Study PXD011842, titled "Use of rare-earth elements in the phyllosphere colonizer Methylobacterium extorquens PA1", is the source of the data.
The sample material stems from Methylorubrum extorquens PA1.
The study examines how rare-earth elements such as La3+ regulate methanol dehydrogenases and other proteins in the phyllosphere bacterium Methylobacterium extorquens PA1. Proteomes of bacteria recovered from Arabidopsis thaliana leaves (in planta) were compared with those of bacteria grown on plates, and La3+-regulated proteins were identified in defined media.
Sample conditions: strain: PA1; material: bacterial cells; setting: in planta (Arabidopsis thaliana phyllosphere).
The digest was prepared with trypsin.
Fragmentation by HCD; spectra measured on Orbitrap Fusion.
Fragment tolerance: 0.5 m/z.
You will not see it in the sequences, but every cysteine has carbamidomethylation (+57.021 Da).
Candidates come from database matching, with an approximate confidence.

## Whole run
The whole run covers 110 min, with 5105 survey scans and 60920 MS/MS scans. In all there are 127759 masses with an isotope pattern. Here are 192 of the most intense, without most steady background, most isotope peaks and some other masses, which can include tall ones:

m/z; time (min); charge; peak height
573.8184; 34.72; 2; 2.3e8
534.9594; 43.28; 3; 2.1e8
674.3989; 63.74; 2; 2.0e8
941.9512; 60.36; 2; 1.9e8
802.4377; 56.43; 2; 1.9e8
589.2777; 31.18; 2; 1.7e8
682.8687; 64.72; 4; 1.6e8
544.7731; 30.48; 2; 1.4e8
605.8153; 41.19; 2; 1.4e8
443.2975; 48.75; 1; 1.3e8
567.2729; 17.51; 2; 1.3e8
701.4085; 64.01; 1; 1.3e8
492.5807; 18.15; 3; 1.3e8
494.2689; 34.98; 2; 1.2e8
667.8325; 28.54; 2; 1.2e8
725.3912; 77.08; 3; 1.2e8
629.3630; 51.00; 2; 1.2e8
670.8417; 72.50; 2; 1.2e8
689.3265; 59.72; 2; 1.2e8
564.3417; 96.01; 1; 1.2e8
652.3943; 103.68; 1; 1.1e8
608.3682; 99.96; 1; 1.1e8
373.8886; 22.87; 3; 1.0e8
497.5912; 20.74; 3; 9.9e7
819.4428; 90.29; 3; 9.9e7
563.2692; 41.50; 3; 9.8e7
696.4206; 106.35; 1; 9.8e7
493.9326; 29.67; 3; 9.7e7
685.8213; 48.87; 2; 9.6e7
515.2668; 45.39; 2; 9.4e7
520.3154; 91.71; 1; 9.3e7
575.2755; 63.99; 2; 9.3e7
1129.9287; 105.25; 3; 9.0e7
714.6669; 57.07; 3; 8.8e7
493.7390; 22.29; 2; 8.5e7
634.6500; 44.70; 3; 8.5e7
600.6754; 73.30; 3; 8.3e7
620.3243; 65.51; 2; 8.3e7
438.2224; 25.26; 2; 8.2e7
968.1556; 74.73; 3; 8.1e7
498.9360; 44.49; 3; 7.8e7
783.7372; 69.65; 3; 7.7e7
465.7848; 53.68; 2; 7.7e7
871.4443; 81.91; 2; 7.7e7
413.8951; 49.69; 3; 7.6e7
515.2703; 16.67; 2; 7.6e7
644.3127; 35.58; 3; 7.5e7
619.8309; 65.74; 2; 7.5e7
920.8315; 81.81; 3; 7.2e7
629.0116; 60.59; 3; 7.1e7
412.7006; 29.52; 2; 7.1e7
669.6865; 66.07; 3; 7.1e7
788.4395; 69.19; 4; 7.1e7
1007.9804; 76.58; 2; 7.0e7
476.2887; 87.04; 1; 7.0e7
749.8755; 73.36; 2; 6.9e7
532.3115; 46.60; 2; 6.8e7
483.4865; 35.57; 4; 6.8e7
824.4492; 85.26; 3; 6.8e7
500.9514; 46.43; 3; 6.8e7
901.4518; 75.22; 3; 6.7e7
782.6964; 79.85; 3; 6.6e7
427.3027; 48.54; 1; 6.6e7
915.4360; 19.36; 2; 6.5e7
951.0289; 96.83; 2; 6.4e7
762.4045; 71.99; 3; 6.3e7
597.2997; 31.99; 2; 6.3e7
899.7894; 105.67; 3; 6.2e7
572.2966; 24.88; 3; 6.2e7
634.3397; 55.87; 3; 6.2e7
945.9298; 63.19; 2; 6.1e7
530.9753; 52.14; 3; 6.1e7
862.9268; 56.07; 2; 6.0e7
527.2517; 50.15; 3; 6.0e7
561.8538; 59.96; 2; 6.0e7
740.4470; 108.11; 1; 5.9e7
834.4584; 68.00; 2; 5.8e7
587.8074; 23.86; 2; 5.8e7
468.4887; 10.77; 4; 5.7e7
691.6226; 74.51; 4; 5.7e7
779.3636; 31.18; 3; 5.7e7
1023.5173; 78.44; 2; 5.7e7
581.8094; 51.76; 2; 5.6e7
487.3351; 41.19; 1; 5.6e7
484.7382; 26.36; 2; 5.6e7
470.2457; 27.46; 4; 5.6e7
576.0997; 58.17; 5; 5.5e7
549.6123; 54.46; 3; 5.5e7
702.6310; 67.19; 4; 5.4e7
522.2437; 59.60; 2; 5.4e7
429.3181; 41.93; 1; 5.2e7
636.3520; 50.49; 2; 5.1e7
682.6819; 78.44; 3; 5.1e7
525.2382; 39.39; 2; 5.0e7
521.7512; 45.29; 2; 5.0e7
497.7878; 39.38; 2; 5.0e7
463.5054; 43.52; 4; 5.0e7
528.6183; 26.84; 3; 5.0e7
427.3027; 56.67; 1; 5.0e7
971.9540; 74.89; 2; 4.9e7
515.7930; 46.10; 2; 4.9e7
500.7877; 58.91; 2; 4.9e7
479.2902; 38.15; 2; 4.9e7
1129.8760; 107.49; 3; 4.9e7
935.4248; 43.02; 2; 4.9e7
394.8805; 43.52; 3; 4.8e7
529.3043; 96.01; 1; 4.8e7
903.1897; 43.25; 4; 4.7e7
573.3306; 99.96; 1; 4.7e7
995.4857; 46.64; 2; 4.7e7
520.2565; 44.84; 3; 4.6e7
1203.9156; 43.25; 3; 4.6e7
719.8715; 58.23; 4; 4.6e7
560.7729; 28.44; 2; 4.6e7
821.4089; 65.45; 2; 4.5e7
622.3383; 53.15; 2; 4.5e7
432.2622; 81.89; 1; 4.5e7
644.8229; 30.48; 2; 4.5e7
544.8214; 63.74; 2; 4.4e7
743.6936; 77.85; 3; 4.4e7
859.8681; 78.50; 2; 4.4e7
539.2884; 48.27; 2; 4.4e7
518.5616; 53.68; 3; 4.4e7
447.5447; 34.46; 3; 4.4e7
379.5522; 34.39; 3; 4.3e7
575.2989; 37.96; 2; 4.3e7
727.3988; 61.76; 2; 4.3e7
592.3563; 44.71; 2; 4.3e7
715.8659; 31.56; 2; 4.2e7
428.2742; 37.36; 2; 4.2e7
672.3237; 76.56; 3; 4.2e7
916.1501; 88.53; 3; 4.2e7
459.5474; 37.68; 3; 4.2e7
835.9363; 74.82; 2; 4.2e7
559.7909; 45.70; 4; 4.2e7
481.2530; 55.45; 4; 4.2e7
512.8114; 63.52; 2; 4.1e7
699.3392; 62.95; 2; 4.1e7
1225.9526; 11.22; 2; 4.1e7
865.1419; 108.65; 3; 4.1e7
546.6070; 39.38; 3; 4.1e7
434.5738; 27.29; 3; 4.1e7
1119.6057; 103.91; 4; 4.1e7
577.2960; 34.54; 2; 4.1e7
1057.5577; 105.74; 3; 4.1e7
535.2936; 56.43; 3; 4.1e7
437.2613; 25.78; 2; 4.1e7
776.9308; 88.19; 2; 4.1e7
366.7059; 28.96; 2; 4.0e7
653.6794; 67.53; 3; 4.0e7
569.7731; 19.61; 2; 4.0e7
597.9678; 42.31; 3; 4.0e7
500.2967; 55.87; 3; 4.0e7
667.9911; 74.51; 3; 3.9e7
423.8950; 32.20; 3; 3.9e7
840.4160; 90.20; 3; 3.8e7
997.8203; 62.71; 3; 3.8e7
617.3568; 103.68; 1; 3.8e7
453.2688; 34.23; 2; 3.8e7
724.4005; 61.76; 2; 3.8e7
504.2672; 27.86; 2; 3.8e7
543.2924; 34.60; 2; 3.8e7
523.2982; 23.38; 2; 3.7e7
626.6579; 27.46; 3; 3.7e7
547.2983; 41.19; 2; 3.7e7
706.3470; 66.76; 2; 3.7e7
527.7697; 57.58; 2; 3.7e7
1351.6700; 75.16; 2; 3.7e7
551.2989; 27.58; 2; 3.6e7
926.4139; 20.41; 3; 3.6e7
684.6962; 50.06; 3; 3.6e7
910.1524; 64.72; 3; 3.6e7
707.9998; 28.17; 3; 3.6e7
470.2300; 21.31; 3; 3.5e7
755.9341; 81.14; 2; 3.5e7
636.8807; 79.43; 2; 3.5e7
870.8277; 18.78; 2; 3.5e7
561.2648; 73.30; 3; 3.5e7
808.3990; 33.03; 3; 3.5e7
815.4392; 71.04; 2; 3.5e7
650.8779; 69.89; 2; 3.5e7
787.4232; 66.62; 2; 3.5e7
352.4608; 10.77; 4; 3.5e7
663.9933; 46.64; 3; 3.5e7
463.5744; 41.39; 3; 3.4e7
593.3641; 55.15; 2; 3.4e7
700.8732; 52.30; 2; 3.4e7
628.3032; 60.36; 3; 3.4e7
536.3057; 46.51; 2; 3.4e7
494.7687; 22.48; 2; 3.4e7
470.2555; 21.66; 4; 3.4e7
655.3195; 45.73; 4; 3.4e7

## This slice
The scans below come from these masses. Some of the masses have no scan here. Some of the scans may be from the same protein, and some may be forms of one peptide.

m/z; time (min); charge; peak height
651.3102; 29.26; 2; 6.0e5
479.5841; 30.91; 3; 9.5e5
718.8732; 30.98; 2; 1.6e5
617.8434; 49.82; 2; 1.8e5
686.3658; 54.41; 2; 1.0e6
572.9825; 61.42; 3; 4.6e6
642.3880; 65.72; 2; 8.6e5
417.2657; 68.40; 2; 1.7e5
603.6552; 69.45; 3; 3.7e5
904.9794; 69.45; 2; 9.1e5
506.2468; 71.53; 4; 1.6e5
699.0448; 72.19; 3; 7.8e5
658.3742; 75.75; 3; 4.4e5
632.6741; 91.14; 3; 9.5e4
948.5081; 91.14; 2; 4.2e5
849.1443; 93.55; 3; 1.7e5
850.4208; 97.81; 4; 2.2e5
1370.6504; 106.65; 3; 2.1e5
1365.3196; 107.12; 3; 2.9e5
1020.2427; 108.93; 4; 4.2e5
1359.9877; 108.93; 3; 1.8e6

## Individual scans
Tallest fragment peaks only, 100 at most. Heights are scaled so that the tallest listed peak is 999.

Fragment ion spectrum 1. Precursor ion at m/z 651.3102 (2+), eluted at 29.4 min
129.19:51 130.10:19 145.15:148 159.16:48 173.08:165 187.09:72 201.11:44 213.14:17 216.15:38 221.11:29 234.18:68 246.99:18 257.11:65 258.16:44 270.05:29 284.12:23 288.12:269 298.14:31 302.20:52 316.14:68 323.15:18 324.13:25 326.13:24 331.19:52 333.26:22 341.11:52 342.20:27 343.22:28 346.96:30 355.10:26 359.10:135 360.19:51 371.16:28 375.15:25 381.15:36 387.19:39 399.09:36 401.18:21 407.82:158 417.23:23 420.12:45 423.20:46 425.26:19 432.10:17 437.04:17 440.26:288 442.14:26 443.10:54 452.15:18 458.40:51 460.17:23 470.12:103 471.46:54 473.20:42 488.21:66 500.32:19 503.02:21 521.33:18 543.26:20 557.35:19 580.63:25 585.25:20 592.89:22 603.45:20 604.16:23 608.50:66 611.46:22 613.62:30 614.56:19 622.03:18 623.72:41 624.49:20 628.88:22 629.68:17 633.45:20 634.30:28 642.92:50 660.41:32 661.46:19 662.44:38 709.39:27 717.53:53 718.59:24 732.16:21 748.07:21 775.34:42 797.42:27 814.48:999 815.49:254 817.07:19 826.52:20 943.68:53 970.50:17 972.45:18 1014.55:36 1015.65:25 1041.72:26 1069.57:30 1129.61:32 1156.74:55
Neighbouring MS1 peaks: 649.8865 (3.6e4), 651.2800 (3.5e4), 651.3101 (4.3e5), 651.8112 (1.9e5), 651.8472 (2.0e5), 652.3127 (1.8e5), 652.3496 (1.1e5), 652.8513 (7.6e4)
Fragment ions:
* 343.22 = y3 +PRA
* 440.26 = y4 +P
* 603.45 = y5 +Y
* 660.41 = y6 +G
* 814.48 = y8 +PG
* 407.82 = y8^2+
* 1014.55 = y10 +AE
* 1129.61 = y11 +D
* 173.08 = b2 +TA
* 288.12 = b3 +D
* 359.10 = b4 +A
* 488.21 = b5 +E
* 423.20 = y4-NH3
* 797.42 = y8-NH3
* 270.05 = b3-H2O
* 341.11 = b4-H2O
* 470.12 = b5-H2O
* 145.15 = a2
* 331.19 = a4
* 460.17 = a5
* 661.46 = y6 M+1
* 815.49 = y8 M+1
* 1015.65 = y10 M+1
Suggested sequence: TADAEPGGYPPRA, probability 99%

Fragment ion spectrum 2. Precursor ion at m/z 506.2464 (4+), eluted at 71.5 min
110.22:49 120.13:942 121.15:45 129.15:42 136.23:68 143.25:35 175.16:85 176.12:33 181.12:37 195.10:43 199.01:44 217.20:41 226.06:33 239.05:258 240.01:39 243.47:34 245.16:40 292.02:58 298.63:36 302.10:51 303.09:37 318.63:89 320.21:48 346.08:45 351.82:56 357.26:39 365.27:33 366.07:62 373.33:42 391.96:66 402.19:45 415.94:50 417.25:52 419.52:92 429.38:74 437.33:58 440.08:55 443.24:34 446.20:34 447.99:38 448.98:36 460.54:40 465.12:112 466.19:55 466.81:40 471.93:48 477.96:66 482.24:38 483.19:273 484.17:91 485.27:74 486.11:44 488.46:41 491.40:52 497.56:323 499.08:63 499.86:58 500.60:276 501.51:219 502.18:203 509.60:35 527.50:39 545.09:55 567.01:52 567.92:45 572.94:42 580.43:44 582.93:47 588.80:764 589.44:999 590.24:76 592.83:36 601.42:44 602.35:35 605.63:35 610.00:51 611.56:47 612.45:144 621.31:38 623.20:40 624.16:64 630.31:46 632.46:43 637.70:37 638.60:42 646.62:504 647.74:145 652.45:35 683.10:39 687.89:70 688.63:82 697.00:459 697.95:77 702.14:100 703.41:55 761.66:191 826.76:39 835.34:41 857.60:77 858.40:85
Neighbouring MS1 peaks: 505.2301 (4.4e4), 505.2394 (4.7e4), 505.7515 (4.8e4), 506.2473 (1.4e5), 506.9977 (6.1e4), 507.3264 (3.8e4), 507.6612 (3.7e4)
Fragment ions:
* 175.16 = y1 +R
* 588.80 = y8^2+
* 646.62 = y9^2+ +N[+0.9840]
* 697.00 = y10^2+ +T
* 239.05 = b2 +HT
* 483.19 = b4 +PF
* 630.31 = b5 +F
* 761.66 = y11-H2O^2+
* 465.12 = y10^3+ or b4-H2O
* 120.13 = F immonium
* 484.17 = b4 M+1
Suggested sequence: HTPFFTN[+0.9840]YRPQFYFR, probability 80% / HTPFFTNYRPQ[+0.9840]FYFR, probability 20%
The fragments leave the site open.

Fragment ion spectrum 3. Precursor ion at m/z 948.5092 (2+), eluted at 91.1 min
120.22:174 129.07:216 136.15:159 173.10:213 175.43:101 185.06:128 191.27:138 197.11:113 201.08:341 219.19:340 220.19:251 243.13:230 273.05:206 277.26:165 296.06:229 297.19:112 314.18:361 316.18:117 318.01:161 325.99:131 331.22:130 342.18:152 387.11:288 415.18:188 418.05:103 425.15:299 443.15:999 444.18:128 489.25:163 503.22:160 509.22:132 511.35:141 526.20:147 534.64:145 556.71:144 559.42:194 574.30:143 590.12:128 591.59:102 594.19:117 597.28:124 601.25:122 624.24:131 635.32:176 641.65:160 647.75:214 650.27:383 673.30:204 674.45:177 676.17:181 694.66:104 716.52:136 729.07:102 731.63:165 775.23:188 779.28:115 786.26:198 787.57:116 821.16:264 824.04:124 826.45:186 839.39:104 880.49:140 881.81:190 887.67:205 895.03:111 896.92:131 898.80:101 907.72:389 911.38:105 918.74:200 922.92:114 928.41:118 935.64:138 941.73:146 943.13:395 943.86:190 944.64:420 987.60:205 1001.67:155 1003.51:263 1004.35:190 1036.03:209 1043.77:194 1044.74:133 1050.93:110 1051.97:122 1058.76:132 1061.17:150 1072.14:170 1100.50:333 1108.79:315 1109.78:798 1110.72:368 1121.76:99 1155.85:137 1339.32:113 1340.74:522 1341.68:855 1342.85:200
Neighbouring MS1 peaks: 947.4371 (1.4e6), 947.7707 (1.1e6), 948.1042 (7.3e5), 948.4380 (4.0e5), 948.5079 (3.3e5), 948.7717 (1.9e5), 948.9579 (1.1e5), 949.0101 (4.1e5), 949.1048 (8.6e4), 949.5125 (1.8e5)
Fragment ions:
* 503.22 = y5
* 574.30 = y6 +A
* 673.30 = y7 +V
* 1340.74 = y14
* 243.13 = b2 +EI
* 314.18 = b3 +A
* 443.15 = b4 +E
* 839.39 = b8
* 425.15 = b4-H2O
* 635.32 = b6-H2O
* 415.18 = a4
* 444.18 = b4 M+1
Suggested sequence: EIAEIPDAASLLVAGEAAR, probability 99%

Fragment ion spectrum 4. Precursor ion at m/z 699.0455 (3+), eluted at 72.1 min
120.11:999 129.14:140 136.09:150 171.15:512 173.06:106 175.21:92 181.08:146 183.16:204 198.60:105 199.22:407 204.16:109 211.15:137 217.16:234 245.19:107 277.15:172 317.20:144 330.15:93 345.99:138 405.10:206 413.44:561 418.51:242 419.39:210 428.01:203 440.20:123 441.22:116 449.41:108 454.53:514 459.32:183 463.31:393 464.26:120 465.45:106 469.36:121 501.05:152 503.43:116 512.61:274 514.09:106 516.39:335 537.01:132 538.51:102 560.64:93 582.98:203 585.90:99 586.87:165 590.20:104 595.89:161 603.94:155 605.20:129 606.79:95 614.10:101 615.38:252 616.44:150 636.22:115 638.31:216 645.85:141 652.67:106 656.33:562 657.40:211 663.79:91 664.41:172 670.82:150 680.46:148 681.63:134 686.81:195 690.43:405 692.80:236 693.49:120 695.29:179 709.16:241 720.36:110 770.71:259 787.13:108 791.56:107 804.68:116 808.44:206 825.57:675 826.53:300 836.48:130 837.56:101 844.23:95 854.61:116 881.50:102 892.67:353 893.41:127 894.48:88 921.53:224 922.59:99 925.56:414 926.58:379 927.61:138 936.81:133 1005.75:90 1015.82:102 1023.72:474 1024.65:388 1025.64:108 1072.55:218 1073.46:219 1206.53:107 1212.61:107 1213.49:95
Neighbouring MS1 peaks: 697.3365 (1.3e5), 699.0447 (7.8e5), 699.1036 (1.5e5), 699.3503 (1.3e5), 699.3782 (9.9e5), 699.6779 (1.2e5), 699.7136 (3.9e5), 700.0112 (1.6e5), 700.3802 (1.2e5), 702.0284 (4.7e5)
Fragment ions:
* 204.16 = y2 +GK
* 516.39 = y6
* 615.38 = y7 +V
* 825.57 = y9 +PL
* 413.44 = y9^2+
* 1023.72 = y11 +PT
* 512.61 = y11^2+
* 656.33 = b6
* 925.56 = b9 +PTA
* 463.31 = b9^2+
* 1072.55 = b10 +F
* 537.01 = b10^2+
* 129.14 = y1-H2O
* 638.31 = b6-H2O
* 836.48 = b8-H2O
* 120.11 = F immonium
* 657.40 = b6 M+1
* 826.53 = y9 M+1
* 1024.65 = y11 M+1
Suggested sequence: TRAPDDPTAFPTPLVLAGAGK, probability 99%

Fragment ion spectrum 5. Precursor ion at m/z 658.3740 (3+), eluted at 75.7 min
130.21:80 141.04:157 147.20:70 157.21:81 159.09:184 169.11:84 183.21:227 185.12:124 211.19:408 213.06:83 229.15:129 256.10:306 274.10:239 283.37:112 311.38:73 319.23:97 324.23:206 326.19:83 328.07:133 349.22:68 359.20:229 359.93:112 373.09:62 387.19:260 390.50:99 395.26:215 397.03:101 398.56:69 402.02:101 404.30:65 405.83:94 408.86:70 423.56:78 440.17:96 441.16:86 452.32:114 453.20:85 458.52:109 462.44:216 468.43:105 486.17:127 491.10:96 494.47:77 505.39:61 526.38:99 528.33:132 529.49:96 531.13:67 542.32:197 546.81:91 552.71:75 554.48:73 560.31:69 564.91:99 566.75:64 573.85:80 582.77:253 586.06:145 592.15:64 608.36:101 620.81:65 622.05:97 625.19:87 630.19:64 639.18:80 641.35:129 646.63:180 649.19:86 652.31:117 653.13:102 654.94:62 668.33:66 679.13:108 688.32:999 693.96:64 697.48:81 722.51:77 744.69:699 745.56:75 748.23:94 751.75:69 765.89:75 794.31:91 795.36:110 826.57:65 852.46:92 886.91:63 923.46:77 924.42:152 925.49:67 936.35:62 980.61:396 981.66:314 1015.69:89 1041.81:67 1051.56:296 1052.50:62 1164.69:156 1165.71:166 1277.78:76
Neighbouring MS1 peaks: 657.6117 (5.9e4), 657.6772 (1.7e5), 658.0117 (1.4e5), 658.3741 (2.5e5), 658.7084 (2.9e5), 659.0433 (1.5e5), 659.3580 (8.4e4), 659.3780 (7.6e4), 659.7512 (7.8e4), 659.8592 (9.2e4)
Fragment ions:
* 147.20 = y1 +K
* 319.23 = y3 +AT
* 560.31 = y6 +AVA
* 697.48 = y7 +H
* 826.57 = y8 +E
* 923.46 = y9 +P
* 462.44 = y9^2+
* 980.61 = y10 +G
* 1051.56 = y11 +A
* 1164.69 = y12 +L
* 582.77 = y12^2+
* 1277.78 = y13 +I
* 688.32 = y14^2+ +P
* 744.69 = y15^2+ +L
* 794.31 = y16^2+ +V
* 159.09 = b2 +AS
* 274.10 = b3 +D
* 387.19 = b4 +L
* 486.17 = b5 +V
* 542.32 = y6-H2O
* 141.04 = b2-H2O
* 256.10 = b3-H2O
* 359.20 = a4
* 639.18 = b13^2+ or y13^2+
* 981.66 = y10 M+1
* 1052.50 = y11 M+1
Suggested sequence: ASDLVLPILAGPEHAVAATK, probability 99%

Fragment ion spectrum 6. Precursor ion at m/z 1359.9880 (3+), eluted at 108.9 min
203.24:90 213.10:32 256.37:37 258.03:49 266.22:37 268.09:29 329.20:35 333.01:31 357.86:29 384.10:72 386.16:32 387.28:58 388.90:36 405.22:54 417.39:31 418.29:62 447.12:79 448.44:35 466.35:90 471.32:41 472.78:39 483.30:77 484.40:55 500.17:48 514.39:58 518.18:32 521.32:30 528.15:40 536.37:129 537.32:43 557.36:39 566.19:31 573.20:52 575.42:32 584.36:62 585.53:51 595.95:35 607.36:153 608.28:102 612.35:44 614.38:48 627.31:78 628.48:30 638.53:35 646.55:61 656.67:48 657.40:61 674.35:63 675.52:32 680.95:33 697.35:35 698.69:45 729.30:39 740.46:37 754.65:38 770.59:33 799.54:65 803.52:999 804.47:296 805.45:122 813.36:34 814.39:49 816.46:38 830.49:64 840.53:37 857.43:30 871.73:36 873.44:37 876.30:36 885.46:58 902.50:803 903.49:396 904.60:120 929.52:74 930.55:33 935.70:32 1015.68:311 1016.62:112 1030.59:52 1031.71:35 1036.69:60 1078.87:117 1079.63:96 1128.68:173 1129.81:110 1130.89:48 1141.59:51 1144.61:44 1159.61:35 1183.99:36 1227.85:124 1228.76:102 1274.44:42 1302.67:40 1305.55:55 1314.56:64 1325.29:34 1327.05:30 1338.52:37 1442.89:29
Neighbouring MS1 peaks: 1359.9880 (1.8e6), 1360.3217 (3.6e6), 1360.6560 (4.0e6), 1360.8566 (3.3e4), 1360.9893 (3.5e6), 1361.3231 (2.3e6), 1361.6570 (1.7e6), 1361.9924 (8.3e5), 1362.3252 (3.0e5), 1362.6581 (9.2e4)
Fragment ions:
* 405.22 = y3 +EEK
* 536.37 = y4 +M
* 607.36 = y5 +A
* 803.52 = y7 +PV
* 902.50 = y8 +V
* 1015.68 = y9 +I
* 1128.68 = y10 +L
* 1227.85 = y11 +V
* 1078.87 = y20^2+
* 203.24 = b2 +TT
* 417.39 = b4 +DV
* 575.42 = b6 +TG
* 674.35 = b7 +V
* 387.28 = y3-H2O
* 557.36 = b6-H2O
* 816.46 = b8-H2O
* 537.32 = y4 M+1
* 675.52 = b7 M+1
* 804.47 = y7 M+1
* 903.49 = y8 M+1
* 1016.62 = y9 M+1
* 1129.81 = y10 M+1
* 1228.76 = y11 M+1
Suggested sequence: TTDVTGVCTLPEGTEMVMPGDNVTMDVVLIVPVAMEEK, probability 90%

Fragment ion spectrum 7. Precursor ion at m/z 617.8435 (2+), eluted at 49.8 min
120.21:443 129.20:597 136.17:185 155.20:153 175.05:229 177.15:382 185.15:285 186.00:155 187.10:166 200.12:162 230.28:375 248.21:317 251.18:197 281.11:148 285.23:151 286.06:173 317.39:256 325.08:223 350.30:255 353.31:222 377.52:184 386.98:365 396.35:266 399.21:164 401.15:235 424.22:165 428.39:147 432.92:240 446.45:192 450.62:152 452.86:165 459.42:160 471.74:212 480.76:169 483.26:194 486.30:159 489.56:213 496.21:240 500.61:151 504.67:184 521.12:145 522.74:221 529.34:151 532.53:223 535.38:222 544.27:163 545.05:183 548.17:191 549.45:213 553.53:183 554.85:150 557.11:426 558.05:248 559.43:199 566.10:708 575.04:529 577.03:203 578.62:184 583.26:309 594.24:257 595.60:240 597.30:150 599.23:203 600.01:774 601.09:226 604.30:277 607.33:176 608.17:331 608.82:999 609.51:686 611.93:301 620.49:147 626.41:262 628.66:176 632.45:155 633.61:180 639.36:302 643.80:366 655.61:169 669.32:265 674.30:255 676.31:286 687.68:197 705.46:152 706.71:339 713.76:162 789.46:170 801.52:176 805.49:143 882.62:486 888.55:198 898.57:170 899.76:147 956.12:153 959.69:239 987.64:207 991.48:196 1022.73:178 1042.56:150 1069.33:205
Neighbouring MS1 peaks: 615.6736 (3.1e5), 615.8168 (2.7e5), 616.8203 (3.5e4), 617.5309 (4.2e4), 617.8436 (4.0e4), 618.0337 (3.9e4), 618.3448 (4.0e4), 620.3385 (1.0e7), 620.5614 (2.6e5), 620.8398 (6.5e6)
Fragment ions:
* 248.21 = y2 +TK
* 446.45 = y4 +VV
* 559.43 = y5 +L
* 882.62 = y8 +ADH
* 353.31 = b4
* 424.22 = b5 +A
* 676.31 = b7 +DH
* 789.46 = b8 +L
* 888.55 = b9 +V
* 987.64 = b10 +V
* 129.20 = y1-H2O
* 155.20 = a2
* 396.35 = a5
* 608.82 = prec-H2O^2+
Suggested sequence: [-17.0265]-QAAVADHLVVTK, probability 95%

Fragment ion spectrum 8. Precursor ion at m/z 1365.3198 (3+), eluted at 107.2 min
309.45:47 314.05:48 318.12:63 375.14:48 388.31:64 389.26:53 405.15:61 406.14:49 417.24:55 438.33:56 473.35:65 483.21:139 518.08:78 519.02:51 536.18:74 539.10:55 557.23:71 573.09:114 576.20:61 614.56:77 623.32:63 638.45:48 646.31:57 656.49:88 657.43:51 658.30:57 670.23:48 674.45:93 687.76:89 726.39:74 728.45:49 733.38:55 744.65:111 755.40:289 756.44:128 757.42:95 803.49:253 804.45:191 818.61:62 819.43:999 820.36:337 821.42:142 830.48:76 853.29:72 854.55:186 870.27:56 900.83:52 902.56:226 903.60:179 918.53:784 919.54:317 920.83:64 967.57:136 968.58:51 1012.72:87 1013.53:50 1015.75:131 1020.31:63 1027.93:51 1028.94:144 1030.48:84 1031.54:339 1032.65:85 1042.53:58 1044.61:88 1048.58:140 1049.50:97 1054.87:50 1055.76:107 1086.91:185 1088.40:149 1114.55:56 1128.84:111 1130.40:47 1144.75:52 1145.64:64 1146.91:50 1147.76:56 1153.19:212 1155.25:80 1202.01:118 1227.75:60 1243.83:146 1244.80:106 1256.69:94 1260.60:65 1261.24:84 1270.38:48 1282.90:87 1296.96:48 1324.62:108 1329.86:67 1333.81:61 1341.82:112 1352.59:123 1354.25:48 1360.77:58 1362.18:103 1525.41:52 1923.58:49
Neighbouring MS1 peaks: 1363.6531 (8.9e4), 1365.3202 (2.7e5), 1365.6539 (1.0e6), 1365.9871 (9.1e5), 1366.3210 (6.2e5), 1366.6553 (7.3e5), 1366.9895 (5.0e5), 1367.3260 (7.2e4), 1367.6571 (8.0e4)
Against scan 6, the neutral mass is about 16.00 Da heavier. Shared peaks include that scan's b4, b7 and y3. Moved by the same mass: scan 6's y5 to 623.32, y7 to 819.43, y8 to 918.53, y9 to 1031.54, y11 to 1243.83.
Fragment ions:
* 405.15 = y3 +EEK
* 623.32 = y5 +AM[+15.9949]
* 819.43 = y7 +PV
* 918.53 = y8 +V
* 1031.54 = y9 +I
* 573.09 = y10^2+ +L
* 1243.83 = y11 +V
* 1086.91 = y20^2+
* 1202.01 = y22^2+ +VM
* 318.12 = b3 +TTD
* 417.24 = b4 +V
* 674.45 = b7 +TGV
* 1048.58 = b10 +CTL
* 1145.64 = b11 +P
* 388.31 = y3-NH3
* 557.23 = b6-H2O
* 1256.69 = b12-H2O
* 820.36 = y7 M+1
* 919.54 = y8 M+1
* 1032.65 = y9 M+1
* 1049.50 = b10 M+1
* 1244.80 = y11 M+1
Suggested sequence: TTDVTGVCTLPEGTEMVMPGDNVTMDVVLIVPVAM[+15.9949]EEK, probability 75% / TTDVTGVCTLPEGTEMVMPGDNVTM[+15.9949]DVVLIVPVAMEEK, probability 15%
The fragments leave the site open.

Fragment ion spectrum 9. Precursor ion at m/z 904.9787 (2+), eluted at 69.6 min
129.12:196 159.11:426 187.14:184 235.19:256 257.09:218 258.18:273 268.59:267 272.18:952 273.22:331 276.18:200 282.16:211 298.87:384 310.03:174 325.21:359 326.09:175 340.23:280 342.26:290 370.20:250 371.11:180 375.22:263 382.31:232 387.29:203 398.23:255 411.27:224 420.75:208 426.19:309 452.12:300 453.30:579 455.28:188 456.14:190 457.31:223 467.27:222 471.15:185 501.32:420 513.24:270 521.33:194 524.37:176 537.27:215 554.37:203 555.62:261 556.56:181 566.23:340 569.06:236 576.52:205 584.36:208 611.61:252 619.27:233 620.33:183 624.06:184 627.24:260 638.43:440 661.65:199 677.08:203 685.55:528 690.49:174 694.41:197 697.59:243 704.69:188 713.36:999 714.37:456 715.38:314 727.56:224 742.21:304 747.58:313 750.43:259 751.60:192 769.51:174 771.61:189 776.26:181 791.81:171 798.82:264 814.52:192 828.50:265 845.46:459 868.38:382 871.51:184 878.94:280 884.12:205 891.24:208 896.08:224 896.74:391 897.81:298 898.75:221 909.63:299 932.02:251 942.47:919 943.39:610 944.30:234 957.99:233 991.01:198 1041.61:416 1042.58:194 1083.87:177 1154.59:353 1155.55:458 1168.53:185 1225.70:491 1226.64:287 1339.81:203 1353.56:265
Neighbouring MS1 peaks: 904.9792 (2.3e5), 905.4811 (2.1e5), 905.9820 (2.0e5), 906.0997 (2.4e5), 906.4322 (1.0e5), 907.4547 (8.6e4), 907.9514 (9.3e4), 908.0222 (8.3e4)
Fragment ions:
* 501.32 = y5
* 713.36 = y7 +PD
* 828.50 = y8 +D
* 942.47 = y9 +N
* 1041.61 = y10 +V
* 521.33 = y10^2+
* 1154.59 = y11 +L
* 1225.70 = y12 +A
* 129.12 = b2 +AG
* 257.09 = b4 +GA
* 370.20 = b5 +L
* 471.15 = b6 +T
* 584.36 = b7 +L
* 453.30 = b6-H2O
* 750.43 = b9-H2O
* 342.26 = a5
* 896.08 = prec-H2O^2+
* 714.37 = y7 M+1
* 943.39 = y9 M+1
* 1042.58 = y10 M+1
* 1226.64 = y12 M+1
Suggested sequence: AGGALTLALVNDPDSPAAR, probability 99%

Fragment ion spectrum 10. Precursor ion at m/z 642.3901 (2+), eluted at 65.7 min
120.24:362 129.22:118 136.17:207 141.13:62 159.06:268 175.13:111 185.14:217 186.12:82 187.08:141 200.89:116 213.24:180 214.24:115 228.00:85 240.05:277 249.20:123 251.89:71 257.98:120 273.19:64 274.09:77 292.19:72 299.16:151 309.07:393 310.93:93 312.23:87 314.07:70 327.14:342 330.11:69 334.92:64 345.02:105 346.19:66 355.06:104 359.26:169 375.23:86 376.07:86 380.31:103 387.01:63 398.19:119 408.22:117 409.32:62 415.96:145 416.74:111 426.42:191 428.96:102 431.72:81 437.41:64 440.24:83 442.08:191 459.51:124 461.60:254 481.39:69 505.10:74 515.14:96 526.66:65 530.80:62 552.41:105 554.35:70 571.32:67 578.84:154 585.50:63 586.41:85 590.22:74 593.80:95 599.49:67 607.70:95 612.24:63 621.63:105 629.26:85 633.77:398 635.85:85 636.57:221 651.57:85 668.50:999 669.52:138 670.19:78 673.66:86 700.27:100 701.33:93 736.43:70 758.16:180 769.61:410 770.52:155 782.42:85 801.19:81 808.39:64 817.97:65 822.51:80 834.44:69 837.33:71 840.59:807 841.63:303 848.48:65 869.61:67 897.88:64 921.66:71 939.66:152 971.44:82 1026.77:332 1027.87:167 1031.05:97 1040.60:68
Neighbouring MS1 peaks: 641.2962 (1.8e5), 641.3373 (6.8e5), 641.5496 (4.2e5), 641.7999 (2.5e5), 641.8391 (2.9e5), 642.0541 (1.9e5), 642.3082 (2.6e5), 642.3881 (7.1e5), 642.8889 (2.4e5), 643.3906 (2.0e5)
Fragment ions:
* 175.13 = y1 +R
* 359.26 = y3 +AL
* 571.32 = y5 +VL
* 668.50 = y6 +P
* 334.92 = y6^2+
* 769.61 = y7 +T
* 840.59 = y8 +A
* 939.66 = y9 +V
* 1026.77 = y10 +S
* 159.06 = b2 +AS
* 921.66 = y9-H2O
* 141.13 = b2-H2O
* 327.14 = b4-H2O
* 633.77 = prec-H2O^2+
* 669.52 = y6 M+1
* 770.52 = y7 M+1
* 841.63 = y8 M+1
* 1027.87 = y10 M+1
Suggested sequence: ASVSVATPVLALR, probability 99%

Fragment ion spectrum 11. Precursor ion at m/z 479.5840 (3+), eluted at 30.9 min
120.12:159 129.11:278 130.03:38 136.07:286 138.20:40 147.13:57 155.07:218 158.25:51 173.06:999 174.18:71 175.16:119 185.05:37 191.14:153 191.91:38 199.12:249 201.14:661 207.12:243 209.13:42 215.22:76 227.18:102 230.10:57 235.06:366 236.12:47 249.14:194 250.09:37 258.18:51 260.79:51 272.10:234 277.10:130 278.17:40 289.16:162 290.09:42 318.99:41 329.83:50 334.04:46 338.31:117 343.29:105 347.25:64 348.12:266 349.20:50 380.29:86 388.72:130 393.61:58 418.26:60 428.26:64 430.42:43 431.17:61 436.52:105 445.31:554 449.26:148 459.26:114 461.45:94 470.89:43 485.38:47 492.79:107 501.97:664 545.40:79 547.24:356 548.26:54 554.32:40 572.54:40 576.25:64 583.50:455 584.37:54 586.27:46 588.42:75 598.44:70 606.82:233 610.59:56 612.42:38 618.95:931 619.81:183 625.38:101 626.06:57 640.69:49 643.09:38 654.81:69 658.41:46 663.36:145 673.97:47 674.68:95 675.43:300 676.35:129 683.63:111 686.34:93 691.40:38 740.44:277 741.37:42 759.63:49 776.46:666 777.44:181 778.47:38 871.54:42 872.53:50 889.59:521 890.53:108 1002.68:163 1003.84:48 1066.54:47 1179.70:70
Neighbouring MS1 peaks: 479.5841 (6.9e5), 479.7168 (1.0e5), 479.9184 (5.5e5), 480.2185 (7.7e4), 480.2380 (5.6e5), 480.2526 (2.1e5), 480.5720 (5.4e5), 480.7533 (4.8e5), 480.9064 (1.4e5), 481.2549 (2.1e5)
Fragment ions:
* 175.16 = y1 +R
* 289.16 = y3 +GG
* 418.26 = y4 +E
* 547.24 = y5 +E
* 675.43 = y6 +K
* 338.31 = y6^2+
* 776.46 = y7 +T
* 388.72 = y7^2+
* 889.59 = y8 +L
* 445.31 = y8^2+
* 1002.68 = y9 +I
* 501.97 = y9^2+
* 583.50 = y10^2+ +Y
* 618.95 = y11^2+ +A
* 683.63 = y12^2+ +E
* 201.14 = b2 +AE
* 272.10 = b3 +A
* 215.22 = y2-NH3
* 492.79 = y9-H2O^2+
* 173.06 = a2
* 136.07 = Y immonium
* 676.35 = y6 M+1
* 777.44 = y7 M+1
* 1003.84 = y9 M+1
Suggested sequence: AEAYILTKEEGGR, probability 99%

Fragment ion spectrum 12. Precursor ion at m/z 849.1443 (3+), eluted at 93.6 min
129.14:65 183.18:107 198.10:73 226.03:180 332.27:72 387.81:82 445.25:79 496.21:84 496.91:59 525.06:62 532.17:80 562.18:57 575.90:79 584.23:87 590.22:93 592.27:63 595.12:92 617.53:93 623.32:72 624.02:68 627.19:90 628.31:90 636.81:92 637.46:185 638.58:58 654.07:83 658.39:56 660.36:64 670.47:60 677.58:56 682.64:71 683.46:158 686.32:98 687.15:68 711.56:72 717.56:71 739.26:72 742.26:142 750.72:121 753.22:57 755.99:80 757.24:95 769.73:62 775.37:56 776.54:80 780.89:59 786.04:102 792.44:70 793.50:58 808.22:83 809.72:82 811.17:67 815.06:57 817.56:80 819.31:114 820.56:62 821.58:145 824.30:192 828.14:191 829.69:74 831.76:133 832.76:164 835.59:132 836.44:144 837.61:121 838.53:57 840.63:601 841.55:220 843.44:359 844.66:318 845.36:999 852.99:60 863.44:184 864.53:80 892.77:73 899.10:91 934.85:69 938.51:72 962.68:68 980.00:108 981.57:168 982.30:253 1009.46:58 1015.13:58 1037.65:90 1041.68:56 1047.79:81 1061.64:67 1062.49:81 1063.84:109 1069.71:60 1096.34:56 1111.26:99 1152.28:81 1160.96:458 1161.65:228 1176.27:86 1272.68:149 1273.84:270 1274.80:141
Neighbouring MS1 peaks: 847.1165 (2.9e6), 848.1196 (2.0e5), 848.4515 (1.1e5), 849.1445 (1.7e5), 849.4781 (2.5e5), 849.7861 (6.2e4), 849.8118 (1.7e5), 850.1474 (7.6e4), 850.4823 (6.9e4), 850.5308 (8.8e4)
Fragment ions:
* 332.27 = y4
* 445.25 = y5 +L
* 592.27 = y6 +F
* 863.44 = y9 +LTG
* 962.68 = y10 +V
* 1063.84 = y11 +T
* 1273.84 = y13 +PL
* 981.57 = y20^2+
* 1160.96 = y23^2+ +TEQ
* 226.03 = b2 +PQ
* 584.23 = b5 +TEQ
* 496.21 = b9^2+
* 1062.49 = b10 +A
* 1272.68 = b12 +PI
* 636.81 = b12^2+
* 792.44 = b15^2+ +PLT
* 198.10 = a2
* 742.26 = b14^2+ or y15^2+
* 843.44 = prec-H2O^3+
* 864.53 = y9 M+1
* 1274.80 = y13 M+1
Suggested sequence: PQTEQPGRPAPIPLTVLTGFLGAGK, probability 99%

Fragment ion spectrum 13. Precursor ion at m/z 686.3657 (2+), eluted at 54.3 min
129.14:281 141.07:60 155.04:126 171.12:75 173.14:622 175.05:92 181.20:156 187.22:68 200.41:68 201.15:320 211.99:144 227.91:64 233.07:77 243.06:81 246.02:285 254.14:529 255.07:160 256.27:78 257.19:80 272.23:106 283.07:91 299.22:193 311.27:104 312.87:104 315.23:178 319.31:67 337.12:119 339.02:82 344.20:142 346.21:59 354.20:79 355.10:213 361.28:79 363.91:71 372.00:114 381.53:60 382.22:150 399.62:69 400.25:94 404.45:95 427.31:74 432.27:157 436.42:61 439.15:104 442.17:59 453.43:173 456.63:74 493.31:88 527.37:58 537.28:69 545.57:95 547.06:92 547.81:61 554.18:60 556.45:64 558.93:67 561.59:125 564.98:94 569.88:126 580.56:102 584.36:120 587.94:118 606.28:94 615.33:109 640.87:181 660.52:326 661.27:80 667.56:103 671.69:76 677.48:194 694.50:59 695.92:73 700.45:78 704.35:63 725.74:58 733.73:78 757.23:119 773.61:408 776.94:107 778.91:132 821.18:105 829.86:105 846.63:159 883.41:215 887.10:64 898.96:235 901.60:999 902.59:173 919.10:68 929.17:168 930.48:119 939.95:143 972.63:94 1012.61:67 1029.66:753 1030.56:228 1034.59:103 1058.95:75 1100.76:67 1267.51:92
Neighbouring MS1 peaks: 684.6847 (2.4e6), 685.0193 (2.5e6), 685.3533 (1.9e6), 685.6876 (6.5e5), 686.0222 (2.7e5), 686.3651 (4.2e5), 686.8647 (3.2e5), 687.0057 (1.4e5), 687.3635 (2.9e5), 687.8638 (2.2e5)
Fragment ions:
* 175.05 = y1 +R
* 246.02 = y2 +A
* 361.28 = y3 +D
* 432.27 = y4 +A
* 660.52 = y6 +LD
* 773.61 = y7 +L
* 901.60 = y9 +GA
* 972.63 = y10 +A
* 1029.66 = y11 +G
* 1100.76 = y12 +A
* 173.14 = b2 +AT
* 272.23 = b3 +V
* 400.25 = b5 +AG
* 344.20 = y3-NH3
* 1012.61 = y11-NH3
* 254.14 = b3-H2O
* 382.22 = b5-H2O
* 453.43 = b6-H2O
* 694.50 = b9-H2O
* 315.23 = a4
* 677.48 = prec-H2O^2+
* 902.59 = y9 M+1
* 1030.56 = y11 M+1
Suggested sequence: ATVAGAGALLDADAR, probability 99%

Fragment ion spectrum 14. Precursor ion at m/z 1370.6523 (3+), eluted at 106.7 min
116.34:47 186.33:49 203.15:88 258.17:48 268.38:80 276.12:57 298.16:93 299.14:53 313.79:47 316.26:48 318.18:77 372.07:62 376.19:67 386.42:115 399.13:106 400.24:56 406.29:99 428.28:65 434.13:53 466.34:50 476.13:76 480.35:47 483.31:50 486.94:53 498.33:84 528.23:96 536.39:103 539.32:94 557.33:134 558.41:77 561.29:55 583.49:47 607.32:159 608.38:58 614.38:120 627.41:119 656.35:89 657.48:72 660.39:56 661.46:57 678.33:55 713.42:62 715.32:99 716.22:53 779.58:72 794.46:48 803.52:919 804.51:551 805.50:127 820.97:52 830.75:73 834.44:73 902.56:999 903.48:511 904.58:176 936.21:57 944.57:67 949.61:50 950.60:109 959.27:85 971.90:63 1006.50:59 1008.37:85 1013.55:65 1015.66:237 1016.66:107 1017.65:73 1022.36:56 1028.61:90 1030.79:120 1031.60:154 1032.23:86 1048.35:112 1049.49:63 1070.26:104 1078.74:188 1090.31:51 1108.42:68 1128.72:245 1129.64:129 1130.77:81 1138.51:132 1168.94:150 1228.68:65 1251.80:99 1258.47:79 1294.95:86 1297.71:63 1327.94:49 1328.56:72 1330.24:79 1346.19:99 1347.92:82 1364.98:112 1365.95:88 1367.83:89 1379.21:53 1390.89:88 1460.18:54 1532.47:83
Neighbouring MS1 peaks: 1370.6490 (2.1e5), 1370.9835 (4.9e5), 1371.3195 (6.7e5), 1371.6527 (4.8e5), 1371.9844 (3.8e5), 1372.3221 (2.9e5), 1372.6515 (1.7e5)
Against scan 6, this peptide measures about 31.99 Da heavier. Recurring here: scan 6's b2, y4, y5, y7, y8, y9, y10 and y20^2+.
Fragment ions:
* 276.12 = y2 +EK
* 536.39 = y4 +ME
* 607.32 = y5 +A
* 803.52 = y7 +PV
* 902.56 = y8 +V
* 1015.66 = y9 +I
* 1128.72 = y10 +L
* 614.38 = y11^2+ +V
* 1078.74 = y20^2+
* 203.15 = b2 +TT
* 318.18 = b3 +D
* 834.44 = b8
* 258.17 = y2-H2O
* 557.33 = b6-H2O
* 656.35 = b7-H2O
* 1364.98 = prec-H2O^3+
* 608.38 = y5 M+1
* 804.51 = y7 M+1
* 903.48 = y8 M+1
* 1016.66 = y9 M+1
* 1129.64 = y10 M+1
Suggested sequence: TTDVTGVCTLPEGTEM[+15.9949]VM[+15.9949]PGDNVTMDVVLIVPVAMEEK, probability 70% / TTDVTGVCTLPEGTEM[+15.9949]VMPGDNVTM[+15.9949]DVVLIVPVAMEEK, probability 15%
The fragments leave the site open.

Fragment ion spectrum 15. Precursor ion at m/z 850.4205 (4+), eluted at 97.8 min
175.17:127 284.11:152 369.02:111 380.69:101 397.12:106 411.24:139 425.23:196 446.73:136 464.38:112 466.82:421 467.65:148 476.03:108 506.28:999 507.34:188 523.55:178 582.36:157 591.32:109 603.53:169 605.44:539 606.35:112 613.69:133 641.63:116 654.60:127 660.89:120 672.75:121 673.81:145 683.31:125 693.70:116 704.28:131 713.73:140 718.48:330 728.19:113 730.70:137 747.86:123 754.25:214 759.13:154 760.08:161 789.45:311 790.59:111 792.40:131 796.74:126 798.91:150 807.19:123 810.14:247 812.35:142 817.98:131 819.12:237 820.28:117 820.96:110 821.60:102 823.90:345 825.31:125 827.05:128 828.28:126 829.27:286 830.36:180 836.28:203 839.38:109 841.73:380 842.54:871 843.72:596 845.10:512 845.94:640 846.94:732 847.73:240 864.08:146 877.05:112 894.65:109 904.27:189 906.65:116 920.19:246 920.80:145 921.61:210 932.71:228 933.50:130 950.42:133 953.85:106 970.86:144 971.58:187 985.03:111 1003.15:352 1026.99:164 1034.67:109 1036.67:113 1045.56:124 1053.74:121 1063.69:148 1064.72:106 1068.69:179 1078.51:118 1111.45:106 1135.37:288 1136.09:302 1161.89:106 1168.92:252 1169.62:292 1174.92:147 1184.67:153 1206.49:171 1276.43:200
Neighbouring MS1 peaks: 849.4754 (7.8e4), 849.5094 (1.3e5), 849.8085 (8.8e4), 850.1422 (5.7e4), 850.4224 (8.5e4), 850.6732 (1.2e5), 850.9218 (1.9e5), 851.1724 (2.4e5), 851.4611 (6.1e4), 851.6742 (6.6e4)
Fragment ions:
* 175.17 = y1 +R
* 506.28 = y4 +PAY
* 605.44 = y5 +V
* 718.48 = y6 +L
* 1026.99 = y19^2+
* 1168.92 = y21^2+ +PW
* 582.36 = b6
* 792.40 = b8 +PL
* 950.42 = b10 +GT
* 476.03 = b10^2+
* 1063.69 = b11 +L
* 673.81 = b13^2+ +PW
* 730.70 = b14^2+ +L
* 759.13 = b15^2+ +G
* 845.10 = b17^2+ +DG
* 1135.37 = b22^2+
* 789.45 = b23^3+ +P
* 1045.56 = b11-H2O
* 425.23 = b9^2+ or y7^2+
* 845.94 = prec-H2O^4+
* 507.34 = y4 M+1
* 606.35 = y5 M+1
* 1064.72 = b11 M+1
Suggested sequence: VHACGGPLGTLPWLGDGHPACDPIAMLVPAYR, probability 98%

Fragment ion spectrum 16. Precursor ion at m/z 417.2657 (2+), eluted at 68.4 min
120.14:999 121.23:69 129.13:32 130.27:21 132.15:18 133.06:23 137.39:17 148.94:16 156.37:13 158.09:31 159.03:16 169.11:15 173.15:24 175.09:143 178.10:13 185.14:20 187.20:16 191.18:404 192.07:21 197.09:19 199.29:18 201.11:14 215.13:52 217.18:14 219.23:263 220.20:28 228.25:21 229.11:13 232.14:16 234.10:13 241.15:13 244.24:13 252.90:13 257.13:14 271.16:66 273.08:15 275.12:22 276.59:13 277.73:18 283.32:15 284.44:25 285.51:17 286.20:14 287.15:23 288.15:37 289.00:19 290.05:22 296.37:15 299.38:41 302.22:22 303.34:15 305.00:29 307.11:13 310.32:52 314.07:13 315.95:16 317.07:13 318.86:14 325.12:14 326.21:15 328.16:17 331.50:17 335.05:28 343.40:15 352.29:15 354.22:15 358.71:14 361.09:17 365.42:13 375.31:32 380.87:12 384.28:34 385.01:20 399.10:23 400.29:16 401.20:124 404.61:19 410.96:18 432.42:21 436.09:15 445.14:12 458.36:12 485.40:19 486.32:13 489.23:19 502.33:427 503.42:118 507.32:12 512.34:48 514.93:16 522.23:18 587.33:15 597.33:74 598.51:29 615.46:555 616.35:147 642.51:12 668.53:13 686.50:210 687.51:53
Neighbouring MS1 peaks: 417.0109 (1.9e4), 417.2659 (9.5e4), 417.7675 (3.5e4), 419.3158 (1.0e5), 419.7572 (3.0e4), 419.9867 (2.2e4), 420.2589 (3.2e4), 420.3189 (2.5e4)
Fragment ions:
* 175.09 = y1 +R
* 288.15 = y2 +L
* 401.20 = y3 +L
* 502.33 = y4 +T
* 615.46 = y5 +L
* 686.50 = y6 +A
* 219.23 = b2 +FA
* 158.09 = y1-NH3
* 271.16 = y2-NH3
* 384.28 = y3-NH3
* 597.33 = y5-H2O
* 191.18 = a2
* 503.42 = y4 M+1
* 616.35 = y5 M+1
* 687.51 = y6 M+1
Suggested sequence: FALTLLR, probability 99%

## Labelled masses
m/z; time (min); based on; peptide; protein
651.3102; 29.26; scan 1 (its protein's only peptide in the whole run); TADAEPGGYPPRA; Uncharacterized protein (B7L1Z3) (rests on one peptide)
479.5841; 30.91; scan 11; AEAYILTKEEGGR; tuf
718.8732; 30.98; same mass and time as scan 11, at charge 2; AEAYILTKEEGGR; tuf
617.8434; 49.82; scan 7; [-17.0265]-QAAVADHLVVTK; Putative GTPase, putative cobalamin biosynthesis protein (CobW homolog) (A0A2N9AVY5)
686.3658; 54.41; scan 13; ATVAGAGALLDADAR; proC
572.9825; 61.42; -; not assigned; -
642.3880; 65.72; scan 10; ASVSVATPVLALR; Putative Glucosamine-fructose-6-phosphate aminotransferase (GmlS-like) (A0A2N9AK21)
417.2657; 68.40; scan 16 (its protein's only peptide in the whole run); FALTLLR; Glycosyl transferase family 2 (A0AAX3WGS8) (rests on one peptide)
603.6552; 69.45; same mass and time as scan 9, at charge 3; AGGALTLALVNDPDSPAAR; Putative Glucosamine-fructose-6-phosphate aminotransferase (GmlS-like) (A0A2N9AK21)
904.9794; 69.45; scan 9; AGGALTLALVNDPDSPAAR; Putative Glucosamine-fructose-6-phosphate aminotransferase (GmlS-like) (A0A2N9AK21)
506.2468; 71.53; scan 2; HTPFFTN[+0.9840]YRPQFYFR (site uncertain); tuf
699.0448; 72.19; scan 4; TRAPDDPTAFPTPLVLAGAGK; proC
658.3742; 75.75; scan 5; ASDLVLPILAGPEHAVAATK; Putative Glucosamine-fructose-6-phosphate aminotransferase (GmlS-like) (A0A2N9AK21)
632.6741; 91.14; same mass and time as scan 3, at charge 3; EIAEIPDAASLLVAGEAAR; a variant or close relative of Putative Glucosamine-fructose-6-phosphate aminotransferase (GmlS-like) (A0A2N9AK21)
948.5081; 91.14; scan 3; EIAEIPDAASLLVAGEAAR; a variant or close relative of Putative Glucosamine-fructose-6-phosphate aminotransferase (GmlS-like) (A0A2N9AK21)
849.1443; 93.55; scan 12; PQTEQPGRPAPIPLTVLTGFLGAGK; Putative GTPase, putative cobalamin biosynthesis protein (CobW homolog) (A0A2N9AVY5)
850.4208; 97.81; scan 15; VHACGGPLGTLPWLGDGHPACDPIAMLVPAYR; Putative Glucosamine-fructose-6-phosphate aminotransferase (GmlS-like) (A0A2N9AK21)
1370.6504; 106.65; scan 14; TTDVTGVCTLPEGTEM[+15.9949]VM[+15.9949]PGDNVTMDVVLIVPVAMEEK (site uncertain); tuf
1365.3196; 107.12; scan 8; TTDVTGVCTLPEGTEMVMPGDNVTMDVVLIVPVAM[+15.9949]EEK (site uncertain); tuf
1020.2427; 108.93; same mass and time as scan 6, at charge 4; TTDVTGVCTLPEGTEMVMPGDNVTMDVVLIVPVAMEEK; tuf
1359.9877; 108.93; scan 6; TTDVTGVCTLPEGTEMVMPGDNVTMDVVLIVPVAMEEK; tuf

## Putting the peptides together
- Scans 2, 6, 8, 11 and 14: 3 peptides of Elongation factor Tu (tuf, A0AAX3WDS1, Methylorubrum extorquens). These scans cover residues 309-374 of its 396 residues.
- Scans 3, 5, 9, 10 and 15: 5 peptides of Putative Glucosamine-fructose-6-phosphate aminotransferase (GmlS-like) (TK0001_1105, A0A2N9AK21, Methylorubrum extorquens) or of its close relatives.
- Scans 4 and 13: 2 peptides of Pyrroline-5-carboxylate reductase (proC, A0AAX3WC11, Methylorubrum extorquens). These scans cover residues 2-22 and 214-228 of its 277 residues.
- Scans 7 and 12: 2 peptides of Putative GTPase, putative cobalamin biosynthesis protein (CobW homolog) (TK0001_4911, A0A2N9AVY5, Methylorubrum extorquens). These scans cover residues 2-26 and 158-169 of its 366 residues.